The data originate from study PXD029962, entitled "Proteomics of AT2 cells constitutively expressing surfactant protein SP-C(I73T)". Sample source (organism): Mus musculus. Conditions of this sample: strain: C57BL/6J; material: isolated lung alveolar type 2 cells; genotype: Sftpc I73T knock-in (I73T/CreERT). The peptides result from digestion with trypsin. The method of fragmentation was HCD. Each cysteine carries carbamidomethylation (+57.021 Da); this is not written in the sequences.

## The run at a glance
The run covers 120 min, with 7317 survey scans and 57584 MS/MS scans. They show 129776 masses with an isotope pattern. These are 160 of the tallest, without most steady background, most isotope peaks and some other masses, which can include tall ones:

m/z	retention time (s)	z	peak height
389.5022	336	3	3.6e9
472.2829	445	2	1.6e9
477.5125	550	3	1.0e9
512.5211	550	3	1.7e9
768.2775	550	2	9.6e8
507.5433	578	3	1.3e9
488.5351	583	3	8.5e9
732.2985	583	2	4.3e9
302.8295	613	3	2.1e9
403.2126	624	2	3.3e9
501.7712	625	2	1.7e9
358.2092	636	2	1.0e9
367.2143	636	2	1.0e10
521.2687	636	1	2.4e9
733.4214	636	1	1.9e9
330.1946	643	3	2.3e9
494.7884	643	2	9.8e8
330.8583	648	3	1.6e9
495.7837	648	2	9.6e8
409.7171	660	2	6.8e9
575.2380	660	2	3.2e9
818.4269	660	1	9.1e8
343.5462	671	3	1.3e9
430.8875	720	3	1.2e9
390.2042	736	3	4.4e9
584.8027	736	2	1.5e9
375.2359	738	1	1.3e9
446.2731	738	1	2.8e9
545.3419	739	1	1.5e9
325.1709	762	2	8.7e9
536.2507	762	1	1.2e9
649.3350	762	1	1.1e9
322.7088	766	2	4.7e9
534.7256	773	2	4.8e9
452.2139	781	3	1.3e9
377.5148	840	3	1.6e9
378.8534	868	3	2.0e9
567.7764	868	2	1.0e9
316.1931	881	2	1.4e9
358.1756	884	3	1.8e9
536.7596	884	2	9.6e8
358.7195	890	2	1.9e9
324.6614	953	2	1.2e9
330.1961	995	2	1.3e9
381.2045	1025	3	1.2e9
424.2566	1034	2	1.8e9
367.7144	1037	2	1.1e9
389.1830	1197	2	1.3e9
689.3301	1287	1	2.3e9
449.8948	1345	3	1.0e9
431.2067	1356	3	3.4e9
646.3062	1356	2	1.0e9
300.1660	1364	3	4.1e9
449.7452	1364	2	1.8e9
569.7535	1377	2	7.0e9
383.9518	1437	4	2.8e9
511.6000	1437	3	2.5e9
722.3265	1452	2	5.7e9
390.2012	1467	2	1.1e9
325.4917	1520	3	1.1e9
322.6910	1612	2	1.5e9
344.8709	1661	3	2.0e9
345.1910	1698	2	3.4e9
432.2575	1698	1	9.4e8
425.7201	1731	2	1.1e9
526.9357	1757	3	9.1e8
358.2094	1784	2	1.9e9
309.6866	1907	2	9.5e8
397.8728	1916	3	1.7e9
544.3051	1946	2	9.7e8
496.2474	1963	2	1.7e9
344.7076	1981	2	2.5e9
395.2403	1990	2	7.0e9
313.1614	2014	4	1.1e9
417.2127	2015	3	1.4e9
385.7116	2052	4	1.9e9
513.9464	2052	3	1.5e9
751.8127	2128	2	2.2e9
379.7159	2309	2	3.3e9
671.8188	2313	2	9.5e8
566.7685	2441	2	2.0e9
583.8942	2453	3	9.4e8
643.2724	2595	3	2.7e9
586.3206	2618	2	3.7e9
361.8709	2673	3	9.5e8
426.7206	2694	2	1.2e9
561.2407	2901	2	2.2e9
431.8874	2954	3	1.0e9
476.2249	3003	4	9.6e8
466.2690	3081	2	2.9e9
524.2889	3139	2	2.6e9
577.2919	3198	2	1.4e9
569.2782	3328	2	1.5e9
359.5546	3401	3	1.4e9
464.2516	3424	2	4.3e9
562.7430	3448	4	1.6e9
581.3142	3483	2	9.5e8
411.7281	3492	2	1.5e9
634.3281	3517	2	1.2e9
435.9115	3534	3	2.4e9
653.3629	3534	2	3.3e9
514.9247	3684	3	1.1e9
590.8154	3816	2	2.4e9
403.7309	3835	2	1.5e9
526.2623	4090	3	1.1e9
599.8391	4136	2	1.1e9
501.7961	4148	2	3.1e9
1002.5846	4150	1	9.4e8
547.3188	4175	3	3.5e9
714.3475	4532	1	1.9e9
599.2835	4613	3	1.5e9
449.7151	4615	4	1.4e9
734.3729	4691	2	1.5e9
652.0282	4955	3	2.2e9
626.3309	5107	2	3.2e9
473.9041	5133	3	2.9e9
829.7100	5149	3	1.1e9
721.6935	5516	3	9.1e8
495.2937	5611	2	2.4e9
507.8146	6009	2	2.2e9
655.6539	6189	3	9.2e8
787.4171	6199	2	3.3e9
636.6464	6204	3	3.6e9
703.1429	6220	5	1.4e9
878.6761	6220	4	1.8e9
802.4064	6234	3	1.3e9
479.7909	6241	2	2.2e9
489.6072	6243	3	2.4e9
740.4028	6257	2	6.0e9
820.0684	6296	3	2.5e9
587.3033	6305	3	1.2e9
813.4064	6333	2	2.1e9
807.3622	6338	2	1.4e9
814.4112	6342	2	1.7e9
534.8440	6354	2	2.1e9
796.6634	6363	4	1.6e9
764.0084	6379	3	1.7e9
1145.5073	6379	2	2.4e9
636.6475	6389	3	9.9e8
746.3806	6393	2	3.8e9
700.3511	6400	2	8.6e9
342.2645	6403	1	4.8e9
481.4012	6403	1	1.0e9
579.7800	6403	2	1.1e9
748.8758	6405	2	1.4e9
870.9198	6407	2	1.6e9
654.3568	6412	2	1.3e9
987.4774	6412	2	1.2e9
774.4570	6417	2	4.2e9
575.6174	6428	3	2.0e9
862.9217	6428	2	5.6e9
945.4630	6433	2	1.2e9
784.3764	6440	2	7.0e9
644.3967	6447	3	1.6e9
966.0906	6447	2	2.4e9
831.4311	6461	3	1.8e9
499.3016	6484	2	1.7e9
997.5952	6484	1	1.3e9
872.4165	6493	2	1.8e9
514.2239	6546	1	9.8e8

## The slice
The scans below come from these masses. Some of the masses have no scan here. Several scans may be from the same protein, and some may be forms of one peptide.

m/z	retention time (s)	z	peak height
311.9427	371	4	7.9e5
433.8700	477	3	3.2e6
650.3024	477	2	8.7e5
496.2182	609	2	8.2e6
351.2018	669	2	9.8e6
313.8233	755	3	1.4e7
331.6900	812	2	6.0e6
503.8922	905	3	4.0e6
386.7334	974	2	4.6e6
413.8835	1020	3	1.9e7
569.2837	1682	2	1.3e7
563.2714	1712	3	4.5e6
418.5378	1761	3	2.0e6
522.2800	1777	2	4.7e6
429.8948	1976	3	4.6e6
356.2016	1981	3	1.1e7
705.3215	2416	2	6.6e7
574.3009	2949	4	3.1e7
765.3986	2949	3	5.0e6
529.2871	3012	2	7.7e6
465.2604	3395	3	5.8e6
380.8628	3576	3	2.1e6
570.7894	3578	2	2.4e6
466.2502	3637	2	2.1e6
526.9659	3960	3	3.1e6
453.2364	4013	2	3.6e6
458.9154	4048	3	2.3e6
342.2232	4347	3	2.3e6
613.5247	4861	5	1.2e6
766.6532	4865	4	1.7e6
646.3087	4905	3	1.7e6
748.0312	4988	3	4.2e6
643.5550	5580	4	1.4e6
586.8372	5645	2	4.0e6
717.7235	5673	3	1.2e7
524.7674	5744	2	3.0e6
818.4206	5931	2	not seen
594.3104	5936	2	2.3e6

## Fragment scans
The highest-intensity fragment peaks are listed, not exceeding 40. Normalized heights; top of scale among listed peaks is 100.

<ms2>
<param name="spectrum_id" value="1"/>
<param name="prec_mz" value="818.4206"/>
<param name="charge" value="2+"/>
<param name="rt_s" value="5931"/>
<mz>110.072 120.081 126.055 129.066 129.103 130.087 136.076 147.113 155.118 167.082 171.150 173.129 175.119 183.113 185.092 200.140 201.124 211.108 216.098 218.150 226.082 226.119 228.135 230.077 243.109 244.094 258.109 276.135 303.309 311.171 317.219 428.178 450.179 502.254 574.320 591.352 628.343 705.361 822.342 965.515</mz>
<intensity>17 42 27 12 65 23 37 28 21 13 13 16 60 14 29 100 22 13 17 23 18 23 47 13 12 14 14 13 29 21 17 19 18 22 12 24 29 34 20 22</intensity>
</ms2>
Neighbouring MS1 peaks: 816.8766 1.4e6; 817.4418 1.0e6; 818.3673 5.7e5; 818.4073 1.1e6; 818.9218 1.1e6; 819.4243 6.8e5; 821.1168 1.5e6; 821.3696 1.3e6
Call: not identified

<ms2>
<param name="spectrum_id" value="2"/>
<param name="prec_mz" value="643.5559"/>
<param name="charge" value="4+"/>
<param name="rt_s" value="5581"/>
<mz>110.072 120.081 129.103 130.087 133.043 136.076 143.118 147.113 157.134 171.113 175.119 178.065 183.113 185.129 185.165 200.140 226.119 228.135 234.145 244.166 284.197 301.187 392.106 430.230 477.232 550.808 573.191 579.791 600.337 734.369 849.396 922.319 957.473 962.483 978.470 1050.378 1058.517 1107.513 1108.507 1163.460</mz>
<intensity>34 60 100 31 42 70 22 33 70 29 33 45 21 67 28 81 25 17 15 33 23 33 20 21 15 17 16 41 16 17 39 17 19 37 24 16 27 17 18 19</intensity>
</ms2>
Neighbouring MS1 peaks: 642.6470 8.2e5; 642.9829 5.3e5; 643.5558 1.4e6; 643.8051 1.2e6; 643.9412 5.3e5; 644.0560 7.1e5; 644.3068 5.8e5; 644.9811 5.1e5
Call: LAVLGSCHMFSDQYLDKEENSK, 90%
From: Intraflagellar transport protein 52 homolog (Ift52, Q62559)
Fragment annotation: [(110.07, "imm(H)"), (120.08, "imm(F)"), (129.10, "y1-H2O"), (130.09, "y1-NH3"), (133.04, "imm(C(cam))"), (136.08, "imm(Y)"), (143.12, "int(AV-CO)"), (147.11, "y1"), (157.13, "a2"), (171.11, "int(AV)"), (185.13, "b2"), (234.15, "y2"), (284.20, "b3"), (477.23, "y4"), (734.37, "y6"), (849.40, "y7"), (962.48, "y8"), (1108.51, "y9-NH3")]
Probably co-isolated: CCAADDKEACFAVEGPK (3+), giving y2 244.17, y3 301.19, b3 392.11, y4 430.23, y6 600.34, y9 978.47, y10 1107.51

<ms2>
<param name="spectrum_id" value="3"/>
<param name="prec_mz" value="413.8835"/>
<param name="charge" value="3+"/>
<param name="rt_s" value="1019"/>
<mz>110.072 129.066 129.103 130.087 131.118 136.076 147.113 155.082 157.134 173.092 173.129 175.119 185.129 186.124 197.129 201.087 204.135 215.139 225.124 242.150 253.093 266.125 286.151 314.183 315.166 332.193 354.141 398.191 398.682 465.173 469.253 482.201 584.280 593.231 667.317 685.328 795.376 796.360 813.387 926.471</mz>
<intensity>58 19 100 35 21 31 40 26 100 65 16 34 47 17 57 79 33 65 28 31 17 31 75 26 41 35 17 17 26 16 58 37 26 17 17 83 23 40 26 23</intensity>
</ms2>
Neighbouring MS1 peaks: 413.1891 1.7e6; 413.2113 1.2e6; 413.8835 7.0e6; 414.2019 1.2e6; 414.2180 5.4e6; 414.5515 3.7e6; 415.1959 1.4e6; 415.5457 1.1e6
Call: LAELQTDHQGK, 99%
From: Dipeptidyl peptidase 9 (Dpp9, Q8BVG4)
Fragment annotation: [(110.07, "imm(H)"), (129.10, "y1-H2O"), (130.09, "y1-NH3"), (147.11, "y1"), (157.13, "a2"), (173.09, "int(AE-CO)"), (185.13, "b2"), (186.12, "y2-H2O"), (201.09, "int(AE)"), (204.14, "y2"), (242.15, "int(LQ)"), (253.09, "int(DH)"), (266.13, "int(HQ)"), (314.18, "y3-H2O"), (315.17, "y3-NH3"), (332.19, "y3"), (354.14, "int(TDH)"), (398.19, "y7-H2O 2+"), (398.68, "y7-NH3 2+"), (469.25, "y4"), (482.20, "int(QTDH)"), (584.28, "y5"), (667.32, "y6-H2O"), (685.33, "y6"), (795.38, "y7-H2O"), (796.36, "y7-NH3"), (813.39, "y7"), (926.47, "y8")]

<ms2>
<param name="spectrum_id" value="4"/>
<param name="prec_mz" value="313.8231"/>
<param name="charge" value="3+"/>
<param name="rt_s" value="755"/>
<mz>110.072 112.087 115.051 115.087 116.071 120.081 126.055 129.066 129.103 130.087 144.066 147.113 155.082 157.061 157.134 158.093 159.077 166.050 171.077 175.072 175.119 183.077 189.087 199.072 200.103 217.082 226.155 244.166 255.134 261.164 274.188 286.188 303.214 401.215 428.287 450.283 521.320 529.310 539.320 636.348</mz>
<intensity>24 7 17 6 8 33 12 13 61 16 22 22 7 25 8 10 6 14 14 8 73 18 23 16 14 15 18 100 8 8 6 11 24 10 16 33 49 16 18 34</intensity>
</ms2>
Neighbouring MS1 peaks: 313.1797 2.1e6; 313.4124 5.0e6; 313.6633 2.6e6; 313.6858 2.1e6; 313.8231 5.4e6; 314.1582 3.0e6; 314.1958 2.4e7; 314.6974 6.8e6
Call: SDTDAFKR, 99%
From: Carnitine O-palmitoyltransferase 2, mitochondrial (Cpt2, P52825)
Fragment annotation: [(112.09, "imm(R-NH3)"), (120.08, "imm(F)"), (158.09, "y1-NH3"), (175.07, "a2"), (175.12, "y1"), (261.16, "y4 2+"), (286.19, "y2-NH3"), (303.21, "y2"), (450.28, "y3"), (521.32, "y4"), (636.35, "y5")]

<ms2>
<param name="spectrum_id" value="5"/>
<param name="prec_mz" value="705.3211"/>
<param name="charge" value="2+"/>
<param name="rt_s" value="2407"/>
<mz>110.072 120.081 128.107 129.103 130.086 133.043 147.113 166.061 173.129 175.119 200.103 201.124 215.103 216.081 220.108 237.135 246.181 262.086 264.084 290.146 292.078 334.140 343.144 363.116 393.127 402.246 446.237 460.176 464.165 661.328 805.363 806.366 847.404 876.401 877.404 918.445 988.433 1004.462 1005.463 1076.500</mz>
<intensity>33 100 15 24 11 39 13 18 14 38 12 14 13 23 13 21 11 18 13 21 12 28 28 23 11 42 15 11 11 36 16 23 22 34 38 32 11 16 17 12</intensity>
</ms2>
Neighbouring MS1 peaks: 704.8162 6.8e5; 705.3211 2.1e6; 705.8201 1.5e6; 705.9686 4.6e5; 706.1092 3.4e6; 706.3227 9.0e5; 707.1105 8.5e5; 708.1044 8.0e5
Call: VTCMAWSQNNAK, 99%
From: Intraflagellar transport protein 172 homolog (Ift172, Q6VH22)
Fragment annotation: [(129.10, "y1-H2O"), (130.09, "y1-NH3"), (133.04, "imm(C(cam))"), (147.11, "y1"), (173.13, "a2"), (201.12, "b2"), (343.14, "b3-H2O"), (363.12, "int(CMA)"), (393.13, "int(TCM)"), (446.24, "y4"), (464.17, "int(TCMA)"), (661.33, "y6"), (847.40, "y7"), (918.45, "y8")]

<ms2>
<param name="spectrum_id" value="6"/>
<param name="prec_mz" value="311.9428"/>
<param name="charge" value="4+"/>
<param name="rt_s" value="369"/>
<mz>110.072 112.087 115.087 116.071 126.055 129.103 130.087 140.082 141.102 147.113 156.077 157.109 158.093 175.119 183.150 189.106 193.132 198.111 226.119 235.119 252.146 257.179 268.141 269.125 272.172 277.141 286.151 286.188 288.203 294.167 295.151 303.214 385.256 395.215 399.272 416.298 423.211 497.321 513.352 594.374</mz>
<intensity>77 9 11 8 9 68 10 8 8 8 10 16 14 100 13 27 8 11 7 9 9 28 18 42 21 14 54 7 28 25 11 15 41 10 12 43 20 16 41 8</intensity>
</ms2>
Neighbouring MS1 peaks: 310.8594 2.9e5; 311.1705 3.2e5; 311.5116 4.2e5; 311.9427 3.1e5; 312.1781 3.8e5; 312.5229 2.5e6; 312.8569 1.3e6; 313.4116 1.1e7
Call: KPAEKPPPKPR, 90%
From: Hepatoma-derived growth factor-related protein 2 (Hdgfl2, Q3UMU9)
Fragment annotation: [(112.09, "imm(R-NH3)"), (157.11, "y1-H2O"), (158.09, "y1-NH3"), (175.12, "y1"), (272.17, "y2"), (497.32, "y4"), (594.37, "y5")]

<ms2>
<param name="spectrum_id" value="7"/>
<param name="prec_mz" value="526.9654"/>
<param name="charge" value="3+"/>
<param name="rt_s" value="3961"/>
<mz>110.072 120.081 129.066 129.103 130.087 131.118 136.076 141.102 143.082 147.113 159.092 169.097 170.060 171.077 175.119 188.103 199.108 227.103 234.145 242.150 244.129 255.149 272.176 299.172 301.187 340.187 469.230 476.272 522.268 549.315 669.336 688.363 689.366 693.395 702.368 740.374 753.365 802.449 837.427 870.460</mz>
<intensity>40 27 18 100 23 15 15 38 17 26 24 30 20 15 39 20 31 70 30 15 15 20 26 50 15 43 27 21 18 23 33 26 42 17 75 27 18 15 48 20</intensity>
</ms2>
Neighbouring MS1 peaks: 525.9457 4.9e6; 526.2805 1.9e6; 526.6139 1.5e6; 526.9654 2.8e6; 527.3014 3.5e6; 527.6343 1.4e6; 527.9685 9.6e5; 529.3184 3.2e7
Call: IQKPELPAPELESK, 90%
From: EF-hand domain-containing protein 1 (Efhc1, Q9D9T8)
Fragment annotation: [(129.10, "y1-H2O"), (130.09, "y1-NH3"), (147.11, "y1"), (234.15, "y2"), (242.15, "b2"), (476.27, "y4"), (702.37, "y6"), (870.46, "y8")]

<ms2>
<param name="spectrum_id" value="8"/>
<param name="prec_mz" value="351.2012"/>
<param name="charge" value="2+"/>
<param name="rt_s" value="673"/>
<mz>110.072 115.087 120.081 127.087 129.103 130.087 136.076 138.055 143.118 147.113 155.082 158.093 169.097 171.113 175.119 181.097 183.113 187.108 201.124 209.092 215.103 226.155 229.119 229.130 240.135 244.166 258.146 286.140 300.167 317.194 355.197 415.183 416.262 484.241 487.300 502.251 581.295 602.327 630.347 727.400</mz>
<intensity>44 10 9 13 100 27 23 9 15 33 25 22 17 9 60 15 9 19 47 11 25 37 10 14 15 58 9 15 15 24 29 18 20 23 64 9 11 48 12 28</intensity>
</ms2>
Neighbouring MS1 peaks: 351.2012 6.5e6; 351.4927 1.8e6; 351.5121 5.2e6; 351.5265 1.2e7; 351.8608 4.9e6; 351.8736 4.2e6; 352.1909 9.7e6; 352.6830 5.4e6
Call: VDAVAAR, 99%
From: Charged multivesicular body protein 1B1 (Chmp1b1, Q99LU0) (or a close relative)
Fragment annotation: [(158.09, "y1-NH3"), (175.12, "y1"), (187.11, "a2"), (215.10, "b2"), (229.13, "y2-NH3"), (258.15, "a3"), (286.14, "b3"), (300.17, "y3-NH3"), (317.19, "y3"), (416.26, "y4"), (487.30, "y5"), (602.33, "y6")]

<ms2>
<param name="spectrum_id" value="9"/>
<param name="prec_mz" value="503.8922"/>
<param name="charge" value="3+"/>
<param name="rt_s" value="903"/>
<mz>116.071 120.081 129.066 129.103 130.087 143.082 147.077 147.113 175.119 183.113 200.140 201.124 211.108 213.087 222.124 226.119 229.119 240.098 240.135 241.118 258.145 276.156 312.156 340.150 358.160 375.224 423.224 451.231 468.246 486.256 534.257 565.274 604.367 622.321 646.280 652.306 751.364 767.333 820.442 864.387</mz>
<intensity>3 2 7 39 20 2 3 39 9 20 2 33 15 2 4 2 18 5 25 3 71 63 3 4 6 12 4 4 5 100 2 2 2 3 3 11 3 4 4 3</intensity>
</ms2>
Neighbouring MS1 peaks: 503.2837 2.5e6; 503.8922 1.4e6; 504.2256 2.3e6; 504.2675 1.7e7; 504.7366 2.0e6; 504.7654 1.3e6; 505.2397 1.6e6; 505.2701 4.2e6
Call: SSNKDNPDSNFER, 90%
From: Integrin alpha-8 (Itga8, A2ARA8)
Fragment annotation: [(120.08, "imm(F)"), (147.08, "a2"), (175.12, "y1"), (226.12, "y3 2+"), (451.23, "y3"), (565.27, "y4"), (646.28, "b6"), (652.31, "y5"), (767.33, "y6"), (864.39, "y7")]

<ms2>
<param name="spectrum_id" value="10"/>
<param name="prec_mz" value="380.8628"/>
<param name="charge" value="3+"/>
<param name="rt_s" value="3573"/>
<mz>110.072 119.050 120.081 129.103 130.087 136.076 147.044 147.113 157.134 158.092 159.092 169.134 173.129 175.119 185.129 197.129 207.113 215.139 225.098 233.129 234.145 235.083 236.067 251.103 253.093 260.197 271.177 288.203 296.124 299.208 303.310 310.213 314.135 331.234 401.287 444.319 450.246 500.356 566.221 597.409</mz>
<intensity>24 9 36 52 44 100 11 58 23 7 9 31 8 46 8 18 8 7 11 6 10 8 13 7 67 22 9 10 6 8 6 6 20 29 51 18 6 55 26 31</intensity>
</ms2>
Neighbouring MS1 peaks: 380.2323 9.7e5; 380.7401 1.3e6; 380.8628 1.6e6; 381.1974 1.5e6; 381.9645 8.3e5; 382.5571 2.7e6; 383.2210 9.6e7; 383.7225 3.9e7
Call: DHPTDMLALK, 99%
From: Tetratricopeptide repeat protein 38 (Ttc38, A3KMP2)
Fragment annotation: [(110.07, "imm(H)"), (129.10, "y1-H2O"), (130.09, "y1-NH3"), (147.11, "y1"), (225.10, "a2"), (235.08, "b2-H2O"), (253.09, "b2"), (260.20, "y2"), (296.12, "int(PTD-H2O)"), (314.14, "int(PTD)"), (331.23, "y3"), (444.32, "y4"), (566.22, "b5")]

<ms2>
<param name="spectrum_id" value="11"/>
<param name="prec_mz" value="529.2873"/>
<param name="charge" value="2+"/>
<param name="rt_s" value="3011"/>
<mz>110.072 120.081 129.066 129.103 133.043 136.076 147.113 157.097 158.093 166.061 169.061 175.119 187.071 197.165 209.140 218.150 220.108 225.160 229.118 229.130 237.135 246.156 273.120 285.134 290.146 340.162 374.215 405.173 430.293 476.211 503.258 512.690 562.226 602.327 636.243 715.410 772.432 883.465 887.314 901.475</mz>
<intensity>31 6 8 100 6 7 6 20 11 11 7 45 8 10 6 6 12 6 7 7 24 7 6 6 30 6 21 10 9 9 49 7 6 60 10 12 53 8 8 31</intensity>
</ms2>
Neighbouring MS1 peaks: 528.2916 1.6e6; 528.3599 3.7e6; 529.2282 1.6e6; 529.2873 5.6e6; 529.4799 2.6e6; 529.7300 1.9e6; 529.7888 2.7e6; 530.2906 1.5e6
Call: GVEGLVEQAR, 99%
From: Intraflagellar transport protein 172 homolog (Ift172, Q6VH22)
Fragment annotation: [(129.10, "a2"), (157.10, "b2"), (158.09, "y1-NH3"), (169.06, "int(EG-H2O)"), (175.12, "y1"), (187.07, "int(EG)"), (229.12, "int(VE)"), (229.13, "y2-NH3"), (246.16, "y2"), (374.22, "y3"), (503.26, "y4"), (602.33, "y5"), (715.41, "y6"), (772.43, "y7"), (901.48, "y8")]

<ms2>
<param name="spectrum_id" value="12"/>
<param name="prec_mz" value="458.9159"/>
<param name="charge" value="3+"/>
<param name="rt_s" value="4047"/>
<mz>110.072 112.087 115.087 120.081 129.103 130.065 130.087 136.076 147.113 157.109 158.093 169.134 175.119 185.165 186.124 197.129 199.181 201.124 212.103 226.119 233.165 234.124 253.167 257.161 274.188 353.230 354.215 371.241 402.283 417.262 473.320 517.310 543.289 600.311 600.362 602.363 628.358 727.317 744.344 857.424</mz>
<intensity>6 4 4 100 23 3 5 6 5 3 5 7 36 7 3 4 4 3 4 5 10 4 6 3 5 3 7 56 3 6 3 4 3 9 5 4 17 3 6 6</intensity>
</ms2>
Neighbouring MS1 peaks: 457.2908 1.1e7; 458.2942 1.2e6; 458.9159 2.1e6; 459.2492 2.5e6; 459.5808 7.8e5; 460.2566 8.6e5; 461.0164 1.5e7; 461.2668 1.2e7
Call: FLRPNFGGDPVR, 99%
From: Gamma-aminobutyric acid receptor subunit pi (Gabrp, Q8QZW7)
Fragment annotation: [(112.09, "imm(R-NH3)"), (120.08, "imm(F)"), (157.11, "y1-H2O"), (158.09, "y1-NH3"), (169.13, "int(PV-CO)"), (175.12, "y1"), (186.12, "y3 2+"), (197.13, "int(PV)"), (212.10, "int(PN)"), (233.17, "a2"), (257.16, "y2-NH3"), (274.19, "y2"), (353.23, "y3-H2O"), (354.22, "y3-NH3"), (371.24, "y3"), (417.26, "b3"), (543.29, "y5"), (600.31, "y6"), (600.36, "a5"), (628.36, "b5")]

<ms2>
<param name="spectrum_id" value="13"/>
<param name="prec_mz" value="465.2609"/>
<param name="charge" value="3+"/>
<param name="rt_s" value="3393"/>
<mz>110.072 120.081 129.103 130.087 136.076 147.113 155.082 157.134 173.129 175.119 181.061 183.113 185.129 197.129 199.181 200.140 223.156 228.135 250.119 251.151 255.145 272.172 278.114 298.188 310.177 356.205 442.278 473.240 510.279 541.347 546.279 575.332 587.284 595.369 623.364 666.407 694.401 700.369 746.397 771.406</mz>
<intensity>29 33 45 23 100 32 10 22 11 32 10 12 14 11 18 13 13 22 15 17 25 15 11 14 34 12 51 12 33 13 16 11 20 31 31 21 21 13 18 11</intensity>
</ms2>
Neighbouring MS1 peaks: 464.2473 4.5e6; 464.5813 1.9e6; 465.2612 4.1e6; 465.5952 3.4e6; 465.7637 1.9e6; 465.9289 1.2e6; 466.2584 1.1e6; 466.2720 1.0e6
Call: AQRPGLALNYYK, 99%
From: Intraflagellar transport protein 172 homolog (Ift172, Q6VH22)
Fragment annotation: [(129.10, "y1-H2O"), (130.09, "y1-NH3"), (136.08, "imm(Y)"), (147.11, "y1"), (310.18, "y2"), (356.21, "b3"), (473.24, "y3"), (510.28, "b5"), (587.28, "y4"), (595.37, "a6"), (623.36, "b6"), (666.41, "a7"), (694.40, "b7"), (700.37, "y5"), (771.41, "y6")]

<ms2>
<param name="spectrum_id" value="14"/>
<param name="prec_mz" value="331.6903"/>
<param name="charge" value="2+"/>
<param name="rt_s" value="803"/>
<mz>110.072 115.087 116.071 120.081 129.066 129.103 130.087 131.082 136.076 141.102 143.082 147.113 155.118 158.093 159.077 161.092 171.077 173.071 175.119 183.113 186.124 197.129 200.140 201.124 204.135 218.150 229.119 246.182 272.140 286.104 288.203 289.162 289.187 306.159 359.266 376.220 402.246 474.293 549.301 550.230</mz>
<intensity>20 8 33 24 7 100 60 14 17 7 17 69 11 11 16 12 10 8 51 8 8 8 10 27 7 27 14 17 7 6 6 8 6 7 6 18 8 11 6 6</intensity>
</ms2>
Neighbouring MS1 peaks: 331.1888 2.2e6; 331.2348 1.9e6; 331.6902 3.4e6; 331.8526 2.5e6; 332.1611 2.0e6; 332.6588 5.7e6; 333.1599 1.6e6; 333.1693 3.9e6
Call: unidentified

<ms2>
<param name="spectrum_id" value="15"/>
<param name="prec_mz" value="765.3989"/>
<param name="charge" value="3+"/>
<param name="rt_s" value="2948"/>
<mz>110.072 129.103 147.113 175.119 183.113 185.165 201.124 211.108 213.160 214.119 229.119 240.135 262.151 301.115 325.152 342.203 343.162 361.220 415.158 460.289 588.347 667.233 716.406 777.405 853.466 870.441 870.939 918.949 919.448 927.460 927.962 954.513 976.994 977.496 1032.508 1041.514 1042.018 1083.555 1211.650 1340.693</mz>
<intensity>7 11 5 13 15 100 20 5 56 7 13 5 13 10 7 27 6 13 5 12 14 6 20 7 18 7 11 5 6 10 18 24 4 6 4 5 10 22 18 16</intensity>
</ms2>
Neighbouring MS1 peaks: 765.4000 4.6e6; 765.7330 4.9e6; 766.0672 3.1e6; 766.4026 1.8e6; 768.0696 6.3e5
Call: LVEVNGENVEKETHQQVVSR, 99%
From: Na(+)/H(+) exchange regulatory cofactor NHE-RF1 (Nherf1, P70441)
Fragment annotation: [(110.07, "imm(H)"), (175.12, "y1"), (185.17, "a2"), (201.12, "int(VE-CO)"), (211.11, "int(VE-H2O)"), (213.16, "b2"), (214.12, "int(VN)"), (229.12, "int(VE)"), (262.15, "y2"), (301.12, "int(NGE)"), (325.15, "int(EVN-H2O)"), (342.20, "b3"), (343.16, "int(EVN)"), (361.22, "y3"), (415.16, "int(NGEN)"), (460.29, "y4"), (588.35, "y5"), (716.41, "y6"), (777.41, "y13 2+"), (853.47, "y7"), (870.44, "y15 2+"), (870.94, "y15 2+ isotope"), (918.95, "y16-NH3 2+"), (919.45, "y16-NH3 2+ isotope"), (927.46, "y16 2+"), (927.96, "y16 2+ isotope"), (954.51, "y8"), (976.99, "y17 2+"), (977.50, "y17 2+ isotope"), (1032.51, "y18-H2O 2+"), (1041.51, "y18 2+"), (1042.02, "y18 2+ isotope"), (1083.56, "y9")]

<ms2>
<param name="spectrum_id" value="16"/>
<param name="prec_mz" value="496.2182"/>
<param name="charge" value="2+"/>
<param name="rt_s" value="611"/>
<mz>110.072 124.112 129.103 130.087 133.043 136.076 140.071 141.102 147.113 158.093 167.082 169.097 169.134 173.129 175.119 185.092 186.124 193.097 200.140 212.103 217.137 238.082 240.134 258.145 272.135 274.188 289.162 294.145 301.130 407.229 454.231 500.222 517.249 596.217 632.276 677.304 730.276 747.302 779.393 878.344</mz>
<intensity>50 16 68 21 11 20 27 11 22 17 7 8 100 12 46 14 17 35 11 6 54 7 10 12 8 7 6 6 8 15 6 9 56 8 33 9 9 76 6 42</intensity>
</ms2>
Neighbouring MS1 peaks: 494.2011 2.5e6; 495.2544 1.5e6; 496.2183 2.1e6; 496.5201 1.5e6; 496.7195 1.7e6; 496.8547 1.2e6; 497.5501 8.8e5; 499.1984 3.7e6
Call: IMDDNNNR, 99%
From: Calcyphosin-like protein (Capsl, Q6P8Y1)
Fragment annotation: [(158.09, "y1-NH3"), (175.12, "y1"), (217.14, "a2"), (272.14, "y2-NH3"), (289.16, "y2"), (500.22, "y4-NH3"), (517.25, "y4"), (632.28, "y5"), (730.28, "y6-NH3"), (747.30, "y6"), (878.34, "y7")]

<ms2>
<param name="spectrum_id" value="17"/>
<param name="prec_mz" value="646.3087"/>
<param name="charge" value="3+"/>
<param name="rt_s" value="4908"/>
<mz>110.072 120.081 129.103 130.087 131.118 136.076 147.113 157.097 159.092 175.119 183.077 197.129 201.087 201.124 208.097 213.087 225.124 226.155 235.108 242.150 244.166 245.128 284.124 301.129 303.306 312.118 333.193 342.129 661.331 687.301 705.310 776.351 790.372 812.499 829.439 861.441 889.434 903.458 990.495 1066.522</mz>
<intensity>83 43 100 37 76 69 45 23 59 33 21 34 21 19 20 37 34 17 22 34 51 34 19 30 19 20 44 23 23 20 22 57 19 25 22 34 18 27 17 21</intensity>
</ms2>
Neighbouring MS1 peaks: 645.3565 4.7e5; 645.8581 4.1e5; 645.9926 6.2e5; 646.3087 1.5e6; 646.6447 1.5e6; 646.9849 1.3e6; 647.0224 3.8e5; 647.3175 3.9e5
Call: LQEAEYHYLEAQEWK, 99%
From: Intraflagellar transport protein 172 homolog (Ift172, Q6VH22)
Fragment annotation: [(110.07, "imm(H)"), (129.10, "y1-H2O"), (130.09, "y1-NH3"), (136.08, "imm(Y)"), (147.11, "y1"), (159.09, "imm(W)"), (225.12, "b2-NH3"), (242.15, "b2"), (333.19, "y2"), (661.33, "y5"), (790.37, "y6"), (903.46, "y7"), (1066.52, "y8")]

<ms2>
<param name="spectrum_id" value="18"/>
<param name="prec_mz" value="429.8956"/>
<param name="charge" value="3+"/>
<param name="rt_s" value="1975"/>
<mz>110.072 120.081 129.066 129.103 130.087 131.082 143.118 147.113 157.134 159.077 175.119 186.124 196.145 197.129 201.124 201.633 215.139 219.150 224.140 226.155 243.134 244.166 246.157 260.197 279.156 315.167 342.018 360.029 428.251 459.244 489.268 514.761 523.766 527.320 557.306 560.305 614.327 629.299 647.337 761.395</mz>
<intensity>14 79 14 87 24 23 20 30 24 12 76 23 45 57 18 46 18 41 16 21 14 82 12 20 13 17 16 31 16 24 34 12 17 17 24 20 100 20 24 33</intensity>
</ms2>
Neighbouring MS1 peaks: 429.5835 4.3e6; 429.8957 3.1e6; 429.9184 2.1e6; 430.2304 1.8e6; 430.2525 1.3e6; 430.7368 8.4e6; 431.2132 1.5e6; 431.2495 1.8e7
Call: QLESAIEDARR, 90%
From: Outer dense fiber protein 2 (Odf2, A3KGV1)
Fragment annotation: [(175.12, "y1"), (201.63, "y3 2+"), (224.14, "b2-H2O"), (459.24, "y8 2+"), (514.76, "y9-H2O 2+"), (523.77, "y9 2+"), (629.30, "y5-NH3")]

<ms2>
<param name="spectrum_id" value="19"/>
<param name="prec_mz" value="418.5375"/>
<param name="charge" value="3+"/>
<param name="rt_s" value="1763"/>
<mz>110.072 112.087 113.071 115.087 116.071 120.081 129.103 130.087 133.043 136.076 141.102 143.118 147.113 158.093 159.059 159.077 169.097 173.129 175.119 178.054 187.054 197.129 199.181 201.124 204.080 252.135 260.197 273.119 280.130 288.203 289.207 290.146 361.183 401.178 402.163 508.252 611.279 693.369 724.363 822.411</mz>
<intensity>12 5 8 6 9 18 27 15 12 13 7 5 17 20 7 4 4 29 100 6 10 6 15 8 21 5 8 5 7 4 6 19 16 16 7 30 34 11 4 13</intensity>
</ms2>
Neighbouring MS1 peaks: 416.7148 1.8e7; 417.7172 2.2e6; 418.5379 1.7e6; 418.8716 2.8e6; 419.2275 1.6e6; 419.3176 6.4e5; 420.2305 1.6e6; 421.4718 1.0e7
Call: SLCAEGAYQVR, 90%
From: Calpain-15 (Capn15, Q9JLG8)
Fragment annotation: [(112.09, "imm(R-NH3)"), (133.04, "imm(C(cam))"), (136.08, "imm(Y)"), (158.09, "y1-NH3"), (173.13, "a2"), (175.12, "y1"), (201.12, "b2"), (693.37, "y6"), (822.41, "y7")]

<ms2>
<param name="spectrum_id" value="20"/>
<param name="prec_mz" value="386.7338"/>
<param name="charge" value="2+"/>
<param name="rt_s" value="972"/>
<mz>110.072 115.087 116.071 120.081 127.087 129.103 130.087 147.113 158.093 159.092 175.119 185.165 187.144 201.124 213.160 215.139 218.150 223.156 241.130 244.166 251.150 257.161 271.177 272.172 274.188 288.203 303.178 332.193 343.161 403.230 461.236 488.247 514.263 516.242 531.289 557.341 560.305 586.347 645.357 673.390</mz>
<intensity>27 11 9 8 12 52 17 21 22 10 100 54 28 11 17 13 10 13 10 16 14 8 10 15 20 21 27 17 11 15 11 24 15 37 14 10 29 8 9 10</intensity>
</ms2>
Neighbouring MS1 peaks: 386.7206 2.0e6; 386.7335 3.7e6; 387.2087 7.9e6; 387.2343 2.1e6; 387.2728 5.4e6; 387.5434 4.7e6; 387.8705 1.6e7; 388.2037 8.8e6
Call: VLVENAK, 99%
From: EF-hand domain-containing protein 1 (Efhc1, Q9D9T8)
Fragment annotation: [(129.10, "y1-H2O"), (130.09, "y1-NH3"), (147.11, "y1"), (185.17, "a2"), (201.12, "y2-NH3"), (213.16, "b2"), (218.15, "y2"), (332.19, "y3"), (343.16, "int(VEN)"), (461.24, "y4"), (560.31, "y5"), (673.39, "y6")]

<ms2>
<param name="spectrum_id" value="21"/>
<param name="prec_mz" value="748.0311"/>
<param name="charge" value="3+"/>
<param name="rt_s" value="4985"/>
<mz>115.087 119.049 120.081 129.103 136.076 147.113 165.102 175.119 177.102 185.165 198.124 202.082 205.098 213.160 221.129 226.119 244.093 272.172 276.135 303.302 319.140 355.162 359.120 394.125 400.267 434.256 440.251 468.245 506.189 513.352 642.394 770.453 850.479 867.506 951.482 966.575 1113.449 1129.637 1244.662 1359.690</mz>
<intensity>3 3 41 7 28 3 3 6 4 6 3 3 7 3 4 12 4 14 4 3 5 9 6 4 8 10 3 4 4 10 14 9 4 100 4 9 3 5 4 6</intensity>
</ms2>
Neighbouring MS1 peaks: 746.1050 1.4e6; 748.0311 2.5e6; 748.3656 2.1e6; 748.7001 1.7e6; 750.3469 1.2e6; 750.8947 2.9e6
Call: FGNSTTFQDDYVPQEIKPR, 99%
From: Stabilizer of axonemal microtubules 2 (Saxo2, Q8BQB6)
Fragment annotation: [(120.08, "imm(F)"), (136.08, "imm(Y)"), (175.12, "y1"), (177.10, "a2"), (198.12, "int(PQ-CO)"), (202.08, "int(NS)"), (205.10, "b2"), (226.12, "int(PQ)"), (244.09, "int(QD)"), (272.17, "y2"), (276.14, "int(FQ)"), (319.14, "b3"), (355.16, "int(PQE)"), (359.12, "int(QDD)"), (394.13, "int(DDY)"), (400.27, "y3"), (434.26, "y7 2+"), (468.25, "int(PQEI)"), (506.19, "int(FQDD)"), (513.35, "y4"), (642.39, "y5"), (770.45, "y6"), (850.48, "y7-NH3"), (867.51, "y7"), (966.58, "y8"), (1113.45, "b10"), (1129.64, "y9"), (1244.66, "y10"), (1359.69, "y11")]

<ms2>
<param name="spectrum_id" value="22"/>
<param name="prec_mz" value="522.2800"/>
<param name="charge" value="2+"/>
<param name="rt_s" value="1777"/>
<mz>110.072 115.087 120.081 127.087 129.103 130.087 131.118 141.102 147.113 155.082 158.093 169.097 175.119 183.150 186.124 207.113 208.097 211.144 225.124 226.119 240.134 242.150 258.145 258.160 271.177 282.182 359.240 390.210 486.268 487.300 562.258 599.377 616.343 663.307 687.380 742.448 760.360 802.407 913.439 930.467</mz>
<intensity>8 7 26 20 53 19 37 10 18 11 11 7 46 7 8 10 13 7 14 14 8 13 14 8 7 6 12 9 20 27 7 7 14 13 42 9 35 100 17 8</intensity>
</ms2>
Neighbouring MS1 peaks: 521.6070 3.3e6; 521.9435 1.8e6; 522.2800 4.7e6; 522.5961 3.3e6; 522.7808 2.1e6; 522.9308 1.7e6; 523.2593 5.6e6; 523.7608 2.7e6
Call: LQDAEQALR, 99%
From: Tektin-4 (Tekt4, Q149S1)
Fragment annotation: [(158.09, "y1-NH3"), (175.12, "y1"), (225.12, "b2-NH3"), (242.15, "b2"), (271.18, "y2-NH3"), (359.24, "y3"), (487.30, "y4"), (616.34, "y5"), (687.38, "y6"), (802.41, "y7"), (913.44, "y8-NH3"), (930.47, "y8")]
Probably co-isolated: VWPTGDQSR (2+), giving y3 390.21, y5 562.26, y6 663.31, y7 760.36

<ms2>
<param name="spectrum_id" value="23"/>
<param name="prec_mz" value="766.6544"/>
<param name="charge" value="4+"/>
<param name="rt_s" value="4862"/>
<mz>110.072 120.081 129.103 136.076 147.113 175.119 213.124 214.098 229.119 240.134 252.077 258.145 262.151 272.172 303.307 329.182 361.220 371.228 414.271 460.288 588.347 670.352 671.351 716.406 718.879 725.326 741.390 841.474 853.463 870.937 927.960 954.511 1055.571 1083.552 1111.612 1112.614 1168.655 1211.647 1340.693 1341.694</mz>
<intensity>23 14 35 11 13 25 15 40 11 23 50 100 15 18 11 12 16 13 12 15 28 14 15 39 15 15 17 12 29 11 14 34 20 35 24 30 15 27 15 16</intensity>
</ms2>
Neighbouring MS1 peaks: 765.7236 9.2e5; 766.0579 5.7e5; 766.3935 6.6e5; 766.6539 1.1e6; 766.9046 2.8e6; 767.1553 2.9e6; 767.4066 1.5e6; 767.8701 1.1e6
Compared with scan 15, the neutral mass is about 769.41 Da heavier. Shared peaks include scan 15's y2, y3, y4, y5, y6, y7, y8 and y9. Shifted by that mass: that scan's b3 to 1111.61 (b11 here).
Call: SGLLAGDRLVEVNGENVEKETHQQVVSR, 99%
From: Na(+)/H(+) exchange regulatory cofactor NHE-RF1 (Nherf1, P70441)
Fragment annotation: [(110.07, "imm(H)"), (175.12, "y1"), (229.12, "int(VE)"), (240.13, "b3-H2O"), (258.15, "b3"), (262.15, "y2"), (361.22, "y3"), (371.23, "b4"), (460.29, "y4"), (588.35, "y5"), (716.41, "y6"), (853.46, "y7"), (954.51, "y8"), (1083.55, "y9"), (1111.61, "b11"), (1112.61, "b11 isotope"), (1211.65, "y10"), (1340.69, "y11"), (1341.69, "y11 isotope")]

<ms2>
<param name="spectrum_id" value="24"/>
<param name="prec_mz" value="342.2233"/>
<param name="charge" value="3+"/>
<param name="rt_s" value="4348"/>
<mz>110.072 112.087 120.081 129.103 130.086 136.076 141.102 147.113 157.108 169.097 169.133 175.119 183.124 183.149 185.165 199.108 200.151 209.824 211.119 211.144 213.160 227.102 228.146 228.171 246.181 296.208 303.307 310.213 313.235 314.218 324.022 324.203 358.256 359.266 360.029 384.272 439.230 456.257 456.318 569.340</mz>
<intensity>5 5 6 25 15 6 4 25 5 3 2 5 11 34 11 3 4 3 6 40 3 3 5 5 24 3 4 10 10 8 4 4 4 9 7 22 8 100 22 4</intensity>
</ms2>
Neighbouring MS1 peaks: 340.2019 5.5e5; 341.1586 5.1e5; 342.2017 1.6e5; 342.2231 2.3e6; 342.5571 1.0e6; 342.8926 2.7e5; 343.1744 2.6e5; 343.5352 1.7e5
Call: RALDIPLVK, 99%
From: Pre-mRNA-processing-splicing factor 8 (Prpf8, Q99PV0)
Fragment annotation: [(112.09, "imm(R-NH3)"), (129.10, "y1-H2O"), (130.09, "y1-NH3"), (147.11, "y1"), (183.15, "int(IP-CO)"), (185.17, "int(LV-CO)"), (200.15, "a2"), (211.12, "b2-NH3"), (211.14, "int(IP)"), (213.16, "int(LV)"), (228.15, "b2"), (228.17, "y2-H2O"), (246.18, "y2"), (310.21, "int(PLV)"), (313.24, "a3"), (324.20, "b3-NH3"), (359.27, "y3"), (439.23, "b4-NH3"), (456.26, "b4"), (456.32, "y4"), (569.34, "b5")]

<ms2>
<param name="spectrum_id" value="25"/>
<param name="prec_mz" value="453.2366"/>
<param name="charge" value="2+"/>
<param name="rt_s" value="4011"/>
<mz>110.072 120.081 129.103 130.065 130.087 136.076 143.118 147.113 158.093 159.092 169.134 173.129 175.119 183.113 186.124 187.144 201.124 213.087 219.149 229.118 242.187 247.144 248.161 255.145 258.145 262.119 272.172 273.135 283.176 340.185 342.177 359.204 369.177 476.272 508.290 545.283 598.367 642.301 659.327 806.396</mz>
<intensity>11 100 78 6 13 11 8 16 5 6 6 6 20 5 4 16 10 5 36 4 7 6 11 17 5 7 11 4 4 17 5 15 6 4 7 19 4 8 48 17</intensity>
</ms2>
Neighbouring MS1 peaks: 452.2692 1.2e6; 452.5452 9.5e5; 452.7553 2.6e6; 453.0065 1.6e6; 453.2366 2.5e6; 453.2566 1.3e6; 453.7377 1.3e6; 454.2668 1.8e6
Call: VFNWSPR, 99%
From: Intraflagellar transport protein 172 homolog (Ift172, Q6VH22)
Fragment annotation: [(120.08, "imm(F)"), (158.09, "y1-NH3"), (159.09, "imm(W)"), (175.12, "y1"), (219.15, "a2"), (247.14, "b2"), (255.15, "y2-NH3"), (262.12, "int(FN)"), (272.17, "y2"), (342.18, "y3-NH3"), (359.20, "y3"), (545.28, "y4"), (642.30, "y5-NH3"), (659.33, "y5"), (806.40, "y6")]

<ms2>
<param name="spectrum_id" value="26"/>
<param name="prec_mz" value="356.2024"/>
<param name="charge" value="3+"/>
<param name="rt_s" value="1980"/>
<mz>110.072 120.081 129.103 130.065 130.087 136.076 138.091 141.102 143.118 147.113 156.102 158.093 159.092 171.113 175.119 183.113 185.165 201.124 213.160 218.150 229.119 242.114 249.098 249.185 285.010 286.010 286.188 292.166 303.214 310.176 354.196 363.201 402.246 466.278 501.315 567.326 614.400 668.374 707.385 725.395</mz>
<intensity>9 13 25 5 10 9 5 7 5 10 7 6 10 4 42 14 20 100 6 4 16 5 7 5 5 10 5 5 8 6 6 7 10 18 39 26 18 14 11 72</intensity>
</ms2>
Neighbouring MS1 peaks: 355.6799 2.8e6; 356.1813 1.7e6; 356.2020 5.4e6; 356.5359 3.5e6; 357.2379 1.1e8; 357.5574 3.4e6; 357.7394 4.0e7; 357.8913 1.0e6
Call: IDLGTTYKR, 99%
From: Stabilizer of axonemal microtubules 2 (Saxo2, Q8BQB6)
Fragment annotation: [(136.08, "imm(Y)"), (143.12, "int(LG-CO)"), (158.09, "y1-NH3"), (171.11, "int(LG)"), (175.12, "y1"), (201.12, "a2"), (229.12, "b2"), (286.19, "y2-NH3"), (292.17, "int(YK)"), (303.21, "y2"), (354.20, "y6-H2O 2+"), (363.20, "y6 2+"), (466.28, "y3"), (567.33, "y4"), (668.37, "y5"), (707.39, "y6-H2O"), (725.40, "y6")]

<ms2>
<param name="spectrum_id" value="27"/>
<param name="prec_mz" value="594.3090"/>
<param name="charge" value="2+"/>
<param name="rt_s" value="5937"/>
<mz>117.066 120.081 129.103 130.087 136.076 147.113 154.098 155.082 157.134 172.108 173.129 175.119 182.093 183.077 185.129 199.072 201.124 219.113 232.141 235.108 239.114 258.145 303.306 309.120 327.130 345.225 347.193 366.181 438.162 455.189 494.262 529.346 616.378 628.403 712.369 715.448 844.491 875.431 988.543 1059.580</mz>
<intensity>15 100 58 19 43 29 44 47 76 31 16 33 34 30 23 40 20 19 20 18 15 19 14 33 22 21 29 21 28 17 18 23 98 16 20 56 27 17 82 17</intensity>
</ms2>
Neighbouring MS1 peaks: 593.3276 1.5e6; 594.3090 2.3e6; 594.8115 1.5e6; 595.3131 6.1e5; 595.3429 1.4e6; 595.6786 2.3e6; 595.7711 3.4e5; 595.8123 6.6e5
Call: ALQYAFFAEK, 99%
From: Peroxisomal bifunctional enzyme (Ehhadh, Q9DBM2)
Fragment annotation: [(120.08, "imm(F)"), (129.10, "y1-H2O"), (130.09, "y1-NH3"), (136.08, "imm(Y)"), (147.11, "y1"), (157.13, "a2"), (185.13, "b2"), (258.15, "y2-H2O"), (347.19, "y3"), (366.18, "int(AFF)"), (494.26, "y4"), (712.37, "y6"), (875.43, "y7")]

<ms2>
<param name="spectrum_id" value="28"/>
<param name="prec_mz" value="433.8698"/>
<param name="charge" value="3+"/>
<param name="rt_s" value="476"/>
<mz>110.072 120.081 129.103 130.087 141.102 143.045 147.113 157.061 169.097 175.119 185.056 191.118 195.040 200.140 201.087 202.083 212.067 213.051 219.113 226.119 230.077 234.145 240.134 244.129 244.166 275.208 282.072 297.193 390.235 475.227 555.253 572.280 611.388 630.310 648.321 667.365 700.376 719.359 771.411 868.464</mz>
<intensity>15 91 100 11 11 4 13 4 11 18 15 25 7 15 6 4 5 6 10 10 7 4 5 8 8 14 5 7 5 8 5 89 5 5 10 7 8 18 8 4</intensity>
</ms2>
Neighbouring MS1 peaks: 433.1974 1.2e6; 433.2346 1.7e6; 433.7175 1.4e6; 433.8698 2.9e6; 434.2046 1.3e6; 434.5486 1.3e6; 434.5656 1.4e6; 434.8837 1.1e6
Call: DNSDPAKPGNER, 99%
From: Hepatoma-derived growth factor-related protein 2 (Hdgfl2, Q3UMU9)
Fragment annotation: [(175.12, "y1"), (202.08, "a2"), (212.07, "b2-H2O"), (213.05, "b2-NH3"), (230.08, "b2"), (297.19, "int(PAK)"), (475.23, "y4"), (555.25, "y5-NH3"), (572.28, "y5"), (700.38, "y6"), (771.41, "y7"), (868.46, "y8")]

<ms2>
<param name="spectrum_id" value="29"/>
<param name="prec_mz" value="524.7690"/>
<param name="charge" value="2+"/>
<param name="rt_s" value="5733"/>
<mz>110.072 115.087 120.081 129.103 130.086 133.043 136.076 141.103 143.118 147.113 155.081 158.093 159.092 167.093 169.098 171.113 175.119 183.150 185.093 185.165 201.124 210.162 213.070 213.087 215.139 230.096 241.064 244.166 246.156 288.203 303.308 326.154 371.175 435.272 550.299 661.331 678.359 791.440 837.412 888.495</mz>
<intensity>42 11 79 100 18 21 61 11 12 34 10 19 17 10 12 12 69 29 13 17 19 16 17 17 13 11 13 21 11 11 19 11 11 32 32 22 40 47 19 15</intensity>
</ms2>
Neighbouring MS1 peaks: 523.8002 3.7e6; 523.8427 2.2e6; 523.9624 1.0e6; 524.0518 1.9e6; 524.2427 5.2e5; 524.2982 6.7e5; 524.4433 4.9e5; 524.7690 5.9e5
Call: CPLQDFLR, 99%
From: Lysosomal acid phosphatase (Acp2, P24638)
Fragment annotation: [(120.08, "imm(F)"), (133.04, "a1"), (158.09, "y1-NH3"), (175.12, "y1"), (230.10, "a2"), (288.20, "y2"), (371.18, "b3"), (435.27, "y3"), (550.30, "y4"), (661.33, "y5-NH3"), (678.36, "y5"), (791.44, "y6"), (888.50, "y7")]

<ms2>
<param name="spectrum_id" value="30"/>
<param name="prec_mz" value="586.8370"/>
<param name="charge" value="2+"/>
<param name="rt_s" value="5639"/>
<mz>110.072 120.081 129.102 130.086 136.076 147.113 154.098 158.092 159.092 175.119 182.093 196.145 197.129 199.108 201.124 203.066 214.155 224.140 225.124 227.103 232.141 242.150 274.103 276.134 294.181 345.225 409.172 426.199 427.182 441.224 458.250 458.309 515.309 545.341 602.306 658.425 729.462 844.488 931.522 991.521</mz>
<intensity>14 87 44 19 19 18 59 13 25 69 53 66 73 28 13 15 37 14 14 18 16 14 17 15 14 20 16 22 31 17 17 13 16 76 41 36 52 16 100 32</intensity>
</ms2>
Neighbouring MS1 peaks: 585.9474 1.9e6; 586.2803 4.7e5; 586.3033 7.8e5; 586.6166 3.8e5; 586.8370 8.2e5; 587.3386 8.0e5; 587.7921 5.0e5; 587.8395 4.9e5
Call: QLSDAISIIGR, 99%
From: Exportin-2 (Cse1l, Q9ERK4)
Fragment annotation: [(158.09, "y1-NH3"), (175.12, "y1"), (201.12, "int(LS)"), (203.07, "int(SD)"), (214.16, "a2"), (224.14, "b2-H2O"), (225.12, "b2-NH3"), (232.14, "y2"), (242.15, "b2"), (274.10, "int(SDA)"), (345.23, "y3"), (426.20, "b4-H2O"), (427.18, "b4-NH3"), (458.31, "y4"), (545.34, "y5"), (658.43, "y6"), (729.46, "y7"), (844.49, "y8"), (931.52, "y9")]

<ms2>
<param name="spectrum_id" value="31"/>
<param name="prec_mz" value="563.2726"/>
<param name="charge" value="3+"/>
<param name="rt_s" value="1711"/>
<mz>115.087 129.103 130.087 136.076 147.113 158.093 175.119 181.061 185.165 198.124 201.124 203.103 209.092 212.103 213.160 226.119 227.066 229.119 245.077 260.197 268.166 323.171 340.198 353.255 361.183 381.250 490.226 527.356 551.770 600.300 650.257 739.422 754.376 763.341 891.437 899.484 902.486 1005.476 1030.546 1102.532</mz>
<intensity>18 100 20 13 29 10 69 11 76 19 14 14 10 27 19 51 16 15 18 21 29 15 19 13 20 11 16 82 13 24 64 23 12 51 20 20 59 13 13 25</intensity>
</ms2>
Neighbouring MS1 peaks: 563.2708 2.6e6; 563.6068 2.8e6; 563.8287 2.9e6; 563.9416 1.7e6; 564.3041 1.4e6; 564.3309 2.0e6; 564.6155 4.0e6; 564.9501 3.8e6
Call: IVEDEPNKICEADR, 99%
From: Exportin-2 (Cse1l, Q9ERK4)
Fragment annotation: [(158.09, "y1-NH3"), (175.12, "y1"), (185.17, "a2"), (213.16, "b2"), (340.20, "int(PNK)"), (361.18, "y3"), (490.23, "y4"), (551.77, "y9 2+"), (650.26, "y5"), (763.34, "y6"), (891.44, "y7"), (1005.48, "y8"), (1102.53, "y9")]
Probably co-isolated: KVEQDPGLLK (2+), giving y1 147.11, y2 260.20, y5 527.36, b5 600.30, b7 754.38, y8 899.48

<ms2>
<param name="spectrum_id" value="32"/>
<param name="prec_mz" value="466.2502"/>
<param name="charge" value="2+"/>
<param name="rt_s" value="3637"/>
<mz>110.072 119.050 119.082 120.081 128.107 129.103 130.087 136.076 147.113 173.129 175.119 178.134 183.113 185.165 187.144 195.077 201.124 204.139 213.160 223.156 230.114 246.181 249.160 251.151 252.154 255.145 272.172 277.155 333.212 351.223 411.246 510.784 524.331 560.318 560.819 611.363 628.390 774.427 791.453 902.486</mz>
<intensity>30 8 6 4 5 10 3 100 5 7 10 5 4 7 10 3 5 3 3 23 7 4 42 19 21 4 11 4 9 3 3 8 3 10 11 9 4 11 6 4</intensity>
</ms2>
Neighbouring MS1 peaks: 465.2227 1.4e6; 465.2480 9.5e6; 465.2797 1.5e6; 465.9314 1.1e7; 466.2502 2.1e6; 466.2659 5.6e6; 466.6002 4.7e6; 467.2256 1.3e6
Call: unidentified

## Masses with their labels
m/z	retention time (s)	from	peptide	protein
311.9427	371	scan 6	KPAEKPPPKPR	Hdgfl2
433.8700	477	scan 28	DNSDPAKPGNER	Hdgfl2
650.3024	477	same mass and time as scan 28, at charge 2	DNSDPAKPGNER	Hdgfl2
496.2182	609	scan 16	IMDDNNNR	Capsl
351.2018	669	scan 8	VDAVAAR	Chmp1b1 (or a close relative)
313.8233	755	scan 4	SDTDAFKR	Cpt2
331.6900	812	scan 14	not assigned	-
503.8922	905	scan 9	SSNKDNPDSNFER	Itga8
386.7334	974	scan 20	VLVENAK	Efhc1
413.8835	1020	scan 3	LAELQTDHQGK	Dpp9
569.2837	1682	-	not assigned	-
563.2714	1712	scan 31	IVEDEPNKICEADR	Cse1l
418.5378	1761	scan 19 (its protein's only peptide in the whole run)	SLCAEGAYQVR	Capn15 (rests on one peptide)
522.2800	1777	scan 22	LQDAEQALR	Tekt4
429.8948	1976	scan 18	QLESAIEDARR	Odf2
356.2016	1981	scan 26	IDLGTTYKR	Saxo2
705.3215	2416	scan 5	VTCMAWSQNNAK	Ift172
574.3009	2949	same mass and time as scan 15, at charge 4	LVEVNGENVEKETHQQVVSR	Nherf1
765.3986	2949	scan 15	LVEVNGENVEKETHQQVVSR	Nherf1
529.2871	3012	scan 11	GVEGLVEQAR	Ift172
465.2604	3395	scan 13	AQRPGLALNYYK	Ift172
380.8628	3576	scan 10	DHPTDMLALK	Ttc38
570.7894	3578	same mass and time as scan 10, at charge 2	DHPTDMLALK	Ttc38
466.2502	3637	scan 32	not assigned	-
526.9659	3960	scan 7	IQKPELPAPELESK	Efhc1
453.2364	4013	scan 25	VFNWSPR	Ift172
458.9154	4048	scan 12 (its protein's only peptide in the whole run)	FLRPNFGGDPVR	Gabrp (rests on one peptide)
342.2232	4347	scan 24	RALDIPLVK	Prpf8
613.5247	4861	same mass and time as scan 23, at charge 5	SGLLAGDRLVEVNGENVEKETHQQVVSR	Nherf1
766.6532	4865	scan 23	SGLLAGDRLVEVNGENVEKETHQQVVSR	Nherf1
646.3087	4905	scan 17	LQEAEYHYLEAQEWK	Ift172
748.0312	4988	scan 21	FGNSTTFQDDYVPQEIKPR	Saxo2
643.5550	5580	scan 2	LAVLGSCHMFSDQYLDKEENSK	Ift52
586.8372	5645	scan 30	QLSDAISIIGR	Cse1l
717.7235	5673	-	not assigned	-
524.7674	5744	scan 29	CPLQDFLR	Acp2
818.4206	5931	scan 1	not assigned	-
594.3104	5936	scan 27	ALQYAFFAEK	Ehhadh

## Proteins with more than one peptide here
- Scans 5, 11, 13, 17 and 25: 5 peptides of Intraflagellar transport protein 172 homolog (Ift172, Q6VH22). These scans cover residues 19-30, 265-271, 1045-1059, 1226-1237 and 1275-1284 of its 1749 residues.
- Scans 6 and 28: 2 peptides of Hepatoma-derived growth factor-related protein 2 (Hdgfl2, Q3UMU9). These scans cover residues 280-290 and 638-649 of its 669 residues.
- Scans 7 and 20: 2 peptides of EF-hand domain-containing protein 1 (Efhc1, Q9D9T8). These scans cover residues 300-306 and 535-548 of its 648 residues.
- Scans 15 and 23: 2 peptides of Na(+)/H(+) exchange regulatory cofactor NHE-RF1 (Nherf1, P70441). These scans cover residues 51-78 of its 355 residues.
- Scans 21 and 26: 2 peptides of Stabilizer of axonemal microtubules 2 (Saxo2, Q8BQB6). These scans cover residues 39-47 and 107-125 of its 394 residues.
- Scans 30 and 31: 2 peptides of Exportin-2 (Cse1l, Q9ERK4). These scans cover residues 76-89 and 110-120 of its 971 residues.